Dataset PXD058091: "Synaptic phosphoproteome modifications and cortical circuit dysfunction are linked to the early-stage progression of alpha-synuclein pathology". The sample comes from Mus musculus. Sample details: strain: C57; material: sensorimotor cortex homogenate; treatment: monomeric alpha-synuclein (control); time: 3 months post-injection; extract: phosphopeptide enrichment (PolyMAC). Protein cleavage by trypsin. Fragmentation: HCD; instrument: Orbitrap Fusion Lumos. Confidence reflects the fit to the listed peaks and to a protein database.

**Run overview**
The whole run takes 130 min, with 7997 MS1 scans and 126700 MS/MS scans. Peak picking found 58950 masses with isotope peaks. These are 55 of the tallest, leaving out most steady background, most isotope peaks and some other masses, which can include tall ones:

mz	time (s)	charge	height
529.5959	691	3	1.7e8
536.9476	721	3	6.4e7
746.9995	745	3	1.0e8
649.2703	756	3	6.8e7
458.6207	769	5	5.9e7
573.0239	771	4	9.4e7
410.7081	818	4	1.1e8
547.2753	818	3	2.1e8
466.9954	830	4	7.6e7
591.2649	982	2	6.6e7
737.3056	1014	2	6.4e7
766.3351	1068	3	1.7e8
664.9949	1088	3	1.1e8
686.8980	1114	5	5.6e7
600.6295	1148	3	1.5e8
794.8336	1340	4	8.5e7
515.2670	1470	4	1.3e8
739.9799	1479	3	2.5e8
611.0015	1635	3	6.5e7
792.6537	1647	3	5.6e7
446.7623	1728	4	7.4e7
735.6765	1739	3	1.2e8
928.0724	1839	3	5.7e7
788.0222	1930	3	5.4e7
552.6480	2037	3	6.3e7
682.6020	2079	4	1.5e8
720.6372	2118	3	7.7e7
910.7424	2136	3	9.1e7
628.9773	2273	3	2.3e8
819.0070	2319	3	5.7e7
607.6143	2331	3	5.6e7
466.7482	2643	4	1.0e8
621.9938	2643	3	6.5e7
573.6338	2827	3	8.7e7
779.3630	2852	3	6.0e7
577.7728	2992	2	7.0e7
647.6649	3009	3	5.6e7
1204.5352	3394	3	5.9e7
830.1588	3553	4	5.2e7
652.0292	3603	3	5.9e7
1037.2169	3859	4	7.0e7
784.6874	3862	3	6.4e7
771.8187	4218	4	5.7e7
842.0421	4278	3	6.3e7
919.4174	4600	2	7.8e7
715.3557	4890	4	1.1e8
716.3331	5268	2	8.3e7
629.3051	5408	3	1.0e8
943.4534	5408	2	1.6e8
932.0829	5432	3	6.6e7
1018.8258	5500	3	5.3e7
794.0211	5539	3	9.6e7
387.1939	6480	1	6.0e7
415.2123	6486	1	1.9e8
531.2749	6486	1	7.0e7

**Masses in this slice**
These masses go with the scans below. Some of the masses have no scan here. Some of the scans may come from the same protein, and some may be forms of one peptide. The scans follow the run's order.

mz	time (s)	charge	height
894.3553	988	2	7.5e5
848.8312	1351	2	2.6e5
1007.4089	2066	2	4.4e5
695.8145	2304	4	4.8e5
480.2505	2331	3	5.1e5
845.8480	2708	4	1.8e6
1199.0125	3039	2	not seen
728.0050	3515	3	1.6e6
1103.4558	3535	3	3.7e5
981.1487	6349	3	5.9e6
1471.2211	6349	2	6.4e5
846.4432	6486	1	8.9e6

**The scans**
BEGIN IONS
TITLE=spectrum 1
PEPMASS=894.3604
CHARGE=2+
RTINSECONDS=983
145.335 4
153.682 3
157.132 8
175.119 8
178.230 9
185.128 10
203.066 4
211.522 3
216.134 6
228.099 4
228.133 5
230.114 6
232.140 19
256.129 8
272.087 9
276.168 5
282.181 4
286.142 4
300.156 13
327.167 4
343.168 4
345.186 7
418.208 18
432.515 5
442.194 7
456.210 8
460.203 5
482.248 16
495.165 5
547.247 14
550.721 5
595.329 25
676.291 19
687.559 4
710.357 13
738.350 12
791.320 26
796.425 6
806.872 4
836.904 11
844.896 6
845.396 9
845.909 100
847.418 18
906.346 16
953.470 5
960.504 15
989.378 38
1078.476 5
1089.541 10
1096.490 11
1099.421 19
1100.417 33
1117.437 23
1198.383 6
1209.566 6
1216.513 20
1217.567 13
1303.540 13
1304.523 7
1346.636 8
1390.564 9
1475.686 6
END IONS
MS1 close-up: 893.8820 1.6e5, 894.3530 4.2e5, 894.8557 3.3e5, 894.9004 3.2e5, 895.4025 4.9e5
Fragment ions: a(2) at 157.132, y(1) at 175.119, b(2) at 185.128, y(2) at 232.140, b(3) at 300.156, y(3)-H2O at 343.168, y(4) at 418.208, b(5)-H2O at 456.210, y(5) at 547.247, y(6) at 676.291, y(7) at 791.320, y(8) at 906.346, y(9)-H3PO4 at 989.378, y(10)-H3PO4 at 1117.437, y(10)-NH3 at 1198.383, y(11)-H3PO4 at 1216.513, y(12)-H3PO4 at 1303.540, y(13)-H3PO4 at 1390.564
Leading candidate: IADSSVQT(ph)DDEEGEGR 90%

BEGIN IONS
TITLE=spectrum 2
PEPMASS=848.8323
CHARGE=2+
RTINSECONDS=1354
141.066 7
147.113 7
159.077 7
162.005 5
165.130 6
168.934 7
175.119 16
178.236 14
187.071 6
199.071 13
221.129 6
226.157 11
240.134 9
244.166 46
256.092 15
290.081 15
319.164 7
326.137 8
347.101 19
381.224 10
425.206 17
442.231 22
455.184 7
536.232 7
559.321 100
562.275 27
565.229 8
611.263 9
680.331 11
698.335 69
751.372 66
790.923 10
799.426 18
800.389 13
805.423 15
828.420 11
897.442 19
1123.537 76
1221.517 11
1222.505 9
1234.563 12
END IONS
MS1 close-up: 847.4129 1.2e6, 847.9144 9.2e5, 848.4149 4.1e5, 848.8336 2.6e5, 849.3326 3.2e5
Fragment ions: a(2) at 159.077, y(1) at 175.119, b(2) at 187.071, b(3) at 347.101, y(5) at 559.321, y(11)-H3PO4 2+ at 562.275, y(11) 2+ at 611.263, y(8) at 828.420, y(9)-H3PO4 at 897.442, y(11)-H3PO4 at 1123.537, y(11) at 1221.517
Leading candidate: DAC(cam)EPES(ph)GPDPSTVR 99%

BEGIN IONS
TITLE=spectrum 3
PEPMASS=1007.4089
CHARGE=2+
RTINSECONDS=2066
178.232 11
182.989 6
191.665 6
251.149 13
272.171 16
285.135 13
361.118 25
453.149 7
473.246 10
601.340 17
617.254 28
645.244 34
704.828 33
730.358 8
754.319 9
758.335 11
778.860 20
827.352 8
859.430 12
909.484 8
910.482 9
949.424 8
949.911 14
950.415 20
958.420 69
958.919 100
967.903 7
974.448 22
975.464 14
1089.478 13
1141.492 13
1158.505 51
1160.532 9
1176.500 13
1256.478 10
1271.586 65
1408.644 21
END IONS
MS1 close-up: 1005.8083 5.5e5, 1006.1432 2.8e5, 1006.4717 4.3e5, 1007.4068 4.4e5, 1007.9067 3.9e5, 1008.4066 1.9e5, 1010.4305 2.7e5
Fragment ions: internal HI at 251.149, y(2) at 272.171, internal FH at 285.135, b(3) at 361.118, y(4) at 473.246, y(5) at 601.340, b(5) at 645.244, y(12)-H3PO4 2+ at 704.828, b(6) at 758.335, y(13) 2+ at 827.352, y(7) at 859.430, precursor-H3PO4 2+ at 958.420, precursor-H3PO4 2+ 13C at 958.919, y(8) at 974.448, y(9) at 1089.478, y(10)-H3PO4 at 1158.505, y(10) at 1256.478, y(11)-H3PO4 at 1271.586, y(12)-H3PO4 at 1408.644
Leading candidate: MNDFHIS(ph)DDEEKNSPR 99%

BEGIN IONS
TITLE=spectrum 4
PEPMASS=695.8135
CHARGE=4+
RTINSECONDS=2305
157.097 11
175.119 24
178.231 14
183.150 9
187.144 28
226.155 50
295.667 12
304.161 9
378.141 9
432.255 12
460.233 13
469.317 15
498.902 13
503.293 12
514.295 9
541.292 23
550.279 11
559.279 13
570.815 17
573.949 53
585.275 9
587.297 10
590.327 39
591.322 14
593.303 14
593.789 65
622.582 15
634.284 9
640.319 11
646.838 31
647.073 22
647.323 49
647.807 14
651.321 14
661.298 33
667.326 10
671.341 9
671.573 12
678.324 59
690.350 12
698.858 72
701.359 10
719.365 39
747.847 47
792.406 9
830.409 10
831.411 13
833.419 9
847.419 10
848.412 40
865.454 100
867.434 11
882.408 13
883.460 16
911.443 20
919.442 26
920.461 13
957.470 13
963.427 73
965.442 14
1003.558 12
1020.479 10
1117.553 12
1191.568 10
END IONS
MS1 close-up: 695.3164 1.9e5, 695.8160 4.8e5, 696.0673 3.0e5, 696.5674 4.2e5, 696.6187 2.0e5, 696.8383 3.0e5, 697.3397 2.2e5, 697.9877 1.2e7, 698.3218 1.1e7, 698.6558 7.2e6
Fragment ions: y(1) at 175.119, a(2) at 187.144, internal PK at 226.155, y(5) 2+ at 295.667, y(2) at 304.161, internal PLS(ph) at 378.141, y(3) at 432.255, y(8) 2+ at 460.233, y(13) 3+ at 498.902, y(4) at 503.293, y(10)-H2O 2+ at 550.279, y(10) 2+ at 559.279, y(15) 3+ at 573.949, y(5) at 590.327, y(11)-H3PO4 2+ at 593.789, y(13)-H3PO4 2+ at 698.858, y(6)-H2O at 701.359, y(6) at 719.365, y(13) 2+ at 747.847, y(7)-H2O at 830.409, y(7) at 848.412, b(15)-H3PO4 2+ at 882.408, y(8) at 919.442, b(8)-H3PO4 at 963.427, y(10) at 1117.553
Leading candidate: TLQRS(ph)LS(ph)DPKPLS(ph)PTAEESAKER 40%; alternatively T(ph)LQRSLS(ph)DPKPLS(ph)PTAEESAKER 35%; alternatively T(ph)LQRS(ph)LSDPKPLS(ph)PTAEESAKER 20%
Positional isomers that this scan does not fully resolve.

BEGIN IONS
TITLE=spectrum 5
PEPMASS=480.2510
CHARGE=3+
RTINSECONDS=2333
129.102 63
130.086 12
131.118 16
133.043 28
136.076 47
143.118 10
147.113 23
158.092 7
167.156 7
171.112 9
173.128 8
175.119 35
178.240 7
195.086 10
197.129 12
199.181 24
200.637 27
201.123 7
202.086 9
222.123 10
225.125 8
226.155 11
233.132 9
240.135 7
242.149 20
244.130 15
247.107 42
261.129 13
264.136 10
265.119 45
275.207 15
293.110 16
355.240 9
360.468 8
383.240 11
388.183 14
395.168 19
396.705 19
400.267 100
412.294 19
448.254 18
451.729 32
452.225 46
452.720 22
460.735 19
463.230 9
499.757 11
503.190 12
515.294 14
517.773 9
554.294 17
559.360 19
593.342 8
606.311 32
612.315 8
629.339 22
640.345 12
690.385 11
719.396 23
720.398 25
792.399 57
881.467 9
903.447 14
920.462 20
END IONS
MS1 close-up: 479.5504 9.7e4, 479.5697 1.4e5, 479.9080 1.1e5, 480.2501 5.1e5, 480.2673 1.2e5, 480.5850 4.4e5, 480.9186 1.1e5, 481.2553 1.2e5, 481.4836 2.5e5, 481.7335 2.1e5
Fragment ions: immonium Y at 136.076, y(1)-NH3 at 158.092, y(1) at 175.119, y(3) 2+ at 200.637, internal PK at 226.155, internal LQ at 242.149, a(2) at 265.119, b(2) at 293.110, y(3)-NH3 at 383.240, b(3)-H2O at 388.183, y(6) 2+ at 396.705, y(3) at 400.267, y(7)-H2O 2+ at 451.729, y(7)-NH3 2+ at 452.225, y(7) 2+ at 460.735, y(4) at 515.294, y(5)-NH3 at 612.315, y(5) at 629.339, y(6) at 792.399, y(7) at 920.462
Leading candidate: EYLLQYNDPKR 99%
Apparently also in the isolation window: KAVLFC(cam)LSEDKK (3+, m/z 479.93): y(1) at 147.113, y(2) at 275.207, b(4) at 412.294, b(5) at 559.360, y(5) at 606.311, b(6) at 719.396

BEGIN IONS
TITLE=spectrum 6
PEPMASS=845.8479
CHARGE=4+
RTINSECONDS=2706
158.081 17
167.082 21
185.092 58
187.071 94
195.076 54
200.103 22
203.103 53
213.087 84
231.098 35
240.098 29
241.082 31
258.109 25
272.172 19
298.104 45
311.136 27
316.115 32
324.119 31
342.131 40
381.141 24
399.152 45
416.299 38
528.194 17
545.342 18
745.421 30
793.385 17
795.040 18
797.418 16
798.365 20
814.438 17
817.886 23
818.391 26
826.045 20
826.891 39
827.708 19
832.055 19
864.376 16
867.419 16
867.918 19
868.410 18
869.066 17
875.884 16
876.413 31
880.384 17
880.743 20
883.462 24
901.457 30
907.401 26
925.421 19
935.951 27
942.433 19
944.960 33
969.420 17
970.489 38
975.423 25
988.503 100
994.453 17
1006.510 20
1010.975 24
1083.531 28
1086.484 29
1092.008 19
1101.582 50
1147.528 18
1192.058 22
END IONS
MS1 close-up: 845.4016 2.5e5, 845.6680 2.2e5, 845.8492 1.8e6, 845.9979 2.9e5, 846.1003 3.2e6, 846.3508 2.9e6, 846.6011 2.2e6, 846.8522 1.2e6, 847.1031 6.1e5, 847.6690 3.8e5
Fragment ions: a(2) at 203.103, b(2)-H2O at 213.087, b(2) at 231.098, internal EGE-H2O at 298.104, internal EGE at 316.115, b(3)-H2O at 342.131, b(4)-H2O at 399.152, y(3) at 416.299, b(5)-H2O at 528.194, y(4) at 545.342, y(6) at 745.421, y(7)-H3PO4 at 814.438, y(15)-H3PO4 2+ at 875.884, y(16)-H3PO4 2+ at 925.421, y(9)-H3PO4 at 988.503, y(9) at 1086.484, y(10)-H3PO4 at 1101.582
Leading candidate: ETEGEEQAQYMHVGS(ph)C(cam)QHLSSS(ph)AEELRK 65%; alternatively ETEGEEQAQYMHVGS(ph)C(cam)QHLSS(ph)SAEELRK 15%; alternatively ETEGEEQAQYMHVGS(ph)C(cam)QHLS(ph)SSAEELRK 10%
Positional isomers that this scan does not fully resolve.

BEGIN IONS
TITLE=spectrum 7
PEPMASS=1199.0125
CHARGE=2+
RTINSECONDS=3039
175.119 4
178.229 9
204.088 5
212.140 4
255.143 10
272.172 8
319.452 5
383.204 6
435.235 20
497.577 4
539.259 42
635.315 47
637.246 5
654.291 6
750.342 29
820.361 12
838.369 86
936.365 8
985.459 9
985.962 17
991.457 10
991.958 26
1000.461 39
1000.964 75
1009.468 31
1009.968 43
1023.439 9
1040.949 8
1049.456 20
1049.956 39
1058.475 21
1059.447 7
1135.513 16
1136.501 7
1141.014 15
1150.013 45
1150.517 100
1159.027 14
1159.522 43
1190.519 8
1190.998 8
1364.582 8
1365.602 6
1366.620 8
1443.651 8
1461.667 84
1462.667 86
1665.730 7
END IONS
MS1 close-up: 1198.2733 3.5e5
Fragment ions: y(1) at 175.119, y(2)-NH3 at 255.143, y(2) at 272.172, internal PER at 383.204, y(3) at 435.235, y(5) at 635.315, y(6) at 750.342, b(8)-H3PO4 at 838.369, y(18)-H3PO4 2+ at 1000.461, y(18)-H3PO4 2+ 13C at 1000.964, y(9) at 1023.439, y(18) 2+ at 1049.456, y(18) 2+ 13C at 1049.956, precursor-H3PO4 2+ at 1150.013, precursor-H3PO4 2+ 13C at 1150.517, y(13)-H2O at 1443.651, y(13) at 1461.667, y(13) 13C at 1462.667
Leading candidate: SPDPERSS(ph)PPMLSADDAEYPR 85%; alternatively anything else 15%

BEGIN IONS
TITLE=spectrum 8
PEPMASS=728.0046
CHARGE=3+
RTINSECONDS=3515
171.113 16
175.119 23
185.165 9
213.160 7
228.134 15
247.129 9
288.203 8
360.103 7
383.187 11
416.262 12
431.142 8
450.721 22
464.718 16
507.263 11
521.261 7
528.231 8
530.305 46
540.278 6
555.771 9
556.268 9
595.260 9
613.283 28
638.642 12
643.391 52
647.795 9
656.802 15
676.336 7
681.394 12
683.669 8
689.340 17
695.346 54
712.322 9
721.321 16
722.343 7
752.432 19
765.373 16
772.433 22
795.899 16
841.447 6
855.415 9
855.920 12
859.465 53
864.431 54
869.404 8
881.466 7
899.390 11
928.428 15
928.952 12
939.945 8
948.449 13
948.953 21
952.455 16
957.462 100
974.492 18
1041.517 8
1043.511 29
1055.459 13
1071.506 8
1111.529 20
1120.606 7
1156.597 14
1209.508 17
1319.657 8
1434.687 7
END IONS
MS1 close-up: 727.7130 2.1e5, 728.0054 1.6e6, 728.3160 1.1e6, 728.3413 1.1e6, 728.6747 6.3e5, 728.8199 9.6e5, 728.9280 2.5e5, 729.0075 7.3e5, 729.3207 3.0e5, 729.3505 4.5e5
Fragment ions: b(2) at 171.113, y(1) at 175.119, b(3) at 228.134, y(2) at 288.203, b(7) 2+ at 383.187, y(3) at 416.262, b(8) 2+ at 464.718, b(9) 2+ at 521.261, y(4) at 530.305, b(10)-H3PO4 2+ at 555.771, b(10)-H3PO4 2+ 13C at 556.268, b(11)-H3PO4 2+ at 613.283, y(5) at 643.391, b(12)-H3PO4 2+ at 656.802, precursor-H3PO4 3+ at 695.346, b(13)-H3PO4 2+ at 721.321, y(6) at 772.433, y(13)-H3PO4 2+ at 795.899, y(7)-H2O at 841.447, y(7) at 859.465, y(14)-H3PO4 2+ at 864.431, b(8) at 928.428, y(15)-H3PO4 2+ at 928.952, y(8)-NH3 at 957.462, y(8) at 974.492, b(9) at 1041.517, y(9)-H3PO4 at 1043.511, y(10)-H3PO4 at 1156.597, y(11)-H3PO4 at 1319.657, y(12)-H3PO4 at 1434.687
Leading candidate: GLGEHRDYLS(ph)DSELNQLR 99%

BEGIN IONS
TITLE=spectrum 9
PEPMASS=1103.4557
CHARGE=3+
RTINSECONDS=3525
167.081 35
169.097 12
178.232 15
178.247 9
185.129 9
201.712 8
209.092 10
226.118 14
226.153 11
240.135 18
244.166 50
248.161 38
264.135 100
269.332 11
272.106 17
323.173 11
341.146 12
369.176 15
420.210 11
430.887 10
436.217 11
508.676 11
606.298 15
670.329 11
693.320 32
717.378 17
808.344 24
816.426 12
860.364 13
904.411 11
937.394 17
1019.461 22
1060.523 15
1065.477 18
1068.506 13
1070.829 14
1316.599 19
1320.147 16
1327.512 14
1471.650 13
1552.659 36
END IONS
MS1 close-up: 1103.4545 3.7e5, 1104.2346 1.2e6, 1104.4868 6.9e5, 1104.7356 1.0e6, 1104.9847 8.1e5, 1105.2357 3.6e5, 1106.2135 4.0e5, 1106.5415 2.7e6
Fragment ions: b(2) at 185.129, y(2)-H2O at 226.153, y(2) at 244.166, b(4)-NH3 at 369.176, y(7) at 717.378, y(10) at 1060.523
Leading candidate: AISNDALDSST(ph)PGSEGSS(ph)PDAQEDVTGDSLPK isolated at M+1 10%; alternatively AISNDALDSSTPGSEGS(ph)S(ph)PDAQEDVTGDSLPK isolated at M+1 10%; alternatively AISNDALDSS(ph)TPGSEGSS(ph)PDAQEDVTGDSLPK isolated at M+1 5%; alternatively AISNDALDS(ph)STPGSEGSS(ph)PDAQEDVTGDSLPK isolated at M+1 5%; alternatively anything else 70%
Positional isomers that this scan does not fully resolve.

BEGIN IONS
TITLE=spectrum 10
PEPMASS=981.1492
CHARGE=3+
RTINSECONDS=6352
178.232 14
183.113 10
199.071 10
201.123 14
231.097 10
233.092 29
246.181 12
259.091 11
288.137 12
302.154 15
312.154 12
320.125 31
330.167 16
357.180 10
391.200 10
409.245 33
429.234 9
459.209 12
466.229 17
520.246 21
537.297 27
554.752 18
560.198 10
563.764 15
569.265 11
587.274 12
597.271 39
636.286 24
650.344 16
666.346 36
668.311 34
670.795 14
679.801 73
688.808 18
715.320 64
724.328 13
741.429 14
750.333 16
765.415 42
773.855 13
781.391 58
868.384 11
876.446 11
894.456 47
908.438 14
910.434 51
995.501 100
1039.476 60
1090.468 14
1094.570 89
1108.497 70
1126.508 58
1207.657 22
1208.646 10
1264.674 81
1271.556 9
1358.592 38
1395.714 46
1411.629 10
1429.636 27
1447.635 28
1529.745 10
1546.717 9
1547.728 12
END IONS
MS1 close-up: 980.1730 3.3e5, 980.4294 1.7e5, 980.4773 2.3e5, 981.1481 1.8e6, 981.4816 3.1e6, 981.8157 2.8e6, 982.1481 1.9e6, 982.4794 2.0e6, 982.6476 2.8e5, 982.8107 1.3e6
Fragment ions: internal VT-H2O at 183.113, internal VT at 201.123, internal TE at 231.097, y(2) at 246.181, internal EE at 259.091, internal VMG at 288.137, internal AVM at 302.154, internal VTE-H2O at 312.154, internal VTE at 330.167, internal QYV at 391.200, y(3) at 409.245, internal VTEV at 429.234, internal LEES at 459.209, y(4) at 537.297, b(6) at 597.271, y(5) at 666.346, b(7) at 668.311, y(6) at 765.415, b(8) at 781.391, y(7)-H2O at 876.446, y(7) at 894.456, b(9) at 910.434, y(8) at 995.501, b(10) at 1039.476, y(9) at 1094.570, b(11)-H2O at 1108.497, b(11) at 1126.508, y(10) at 1207.657, y(11) at 1264.674, b(12)-H2O at 1271.556, b(13)-H2O at 1358.592, y(12) at 1395.714, b(14)-H2O at 1429.636, b(14) at 1447.635, b(15) at 1546.717, b(15) 13C at 1547.728
Leading candidate: PMDGPVALEESYSAVMGIVTEVEQYVK 45%; alternatively MPDGPVALEESYSAVMGIVTEVEQYVK 25%; alternatively anything else 30%
The order of two neighbouring residues is in doubt.

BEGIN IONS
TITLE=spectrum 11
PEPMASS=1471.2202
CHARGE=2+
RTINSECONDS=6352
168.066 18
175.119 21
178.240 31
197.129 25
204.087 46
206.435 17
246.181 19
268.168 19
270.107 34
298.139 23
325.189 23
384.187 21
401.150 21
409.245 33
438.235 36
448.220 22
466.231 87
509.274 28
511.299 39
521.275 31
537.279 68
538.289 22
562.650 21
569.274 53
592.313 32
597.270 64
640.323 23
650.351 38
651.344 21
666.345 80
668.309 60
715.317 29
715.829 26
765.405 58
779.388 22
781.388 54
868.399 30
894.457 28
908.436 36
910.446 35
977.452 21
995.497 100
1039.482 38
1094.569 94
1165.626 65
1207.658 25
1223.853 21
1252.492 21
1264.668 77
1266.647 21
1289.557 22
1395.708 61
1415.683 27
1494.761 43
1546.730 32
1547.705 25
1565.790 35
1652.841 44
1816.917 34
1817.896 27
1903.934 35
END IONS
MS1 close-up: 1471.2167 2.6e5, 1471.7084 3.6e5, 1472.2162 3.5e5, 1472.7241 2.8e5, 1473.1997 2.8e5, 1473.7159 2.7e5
Fragment ions: internal PV at 197.129, y(2) at 246.181, internal PDG at 270.107, internal GPVA at 325.189, b(4) at 401.150, y(3) at 409.245, internal PDGPV at 466.231, a(6) at 569.274, b(6) at 597.270, y(5) at 666.345, b(7) at 668.309, y(6) at 765.405, b(8) at 781.388, y(7) at 894.457, b(9) at 910.446, y(8) at 995.497, b(10) at 1039.482, y(9) at 1094.569, y(10) at 1207.658, y(11) at 1264.668, b(12) at 1289.557, y(12) at 1395.708, y(13) at 1494.761, b(15) at 1546.730, y(15) at 1652.841
Leading candidate: MPDGPVALEESYSAVMGIVTEVEQYVK 98%

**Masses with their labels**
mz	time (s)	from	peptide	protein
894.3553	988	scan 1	IADSSVQT(ph)DDEEGEGR	Bsn
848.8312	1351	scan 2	DAC(cam)EPES(ph)GPDPSTVR	Bsn
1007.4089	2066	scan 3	MNDFHIS(ph)DDEEKNSPR	Map9
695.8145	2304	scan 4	TLQRS(ph)LS(ph)DPKPLS(ph)PTAEESAKER (site uncertain)	Bsn
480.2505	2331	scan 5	EYLLQYNDPKR	Ndufb4
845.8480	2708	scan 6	ETEGEEQAQYMHVGS(ph)C(cam)QHLSSS(ph)AEELRK (site uncertain)	Kcna3
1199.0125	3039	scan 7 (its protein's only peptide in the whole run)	SPDPERSS(ph)PPMLSADDAEYPR	Srcin1 (rests on one peptide)
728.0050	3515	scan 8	GLGEHRDYLS(ph)DSELNQLR	Bsn
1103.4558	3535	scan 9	AISNDALDSST(ph)PGSEGSS(ph)PDAQEDVTGDSLPK isolated at M+1 (only a guess)	Map9, if the peptide is right
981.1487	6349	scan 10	PMDGPVALEESYSAVMGIVTEVEQYVK (only a guess)	-
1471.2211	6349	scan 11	MPDGPVALEESYSAVMGIVTEVEQYVK	Dync1h1
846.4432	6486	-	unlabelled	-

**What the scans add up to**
- Scans 1, 2, 4 and 8: 4 peptides of Protein bassoon (Bsn, O88737). These scans cover residues 2572-2586, 2588-2603, 2854-2876 and 3013-3030 of its 3942 residues.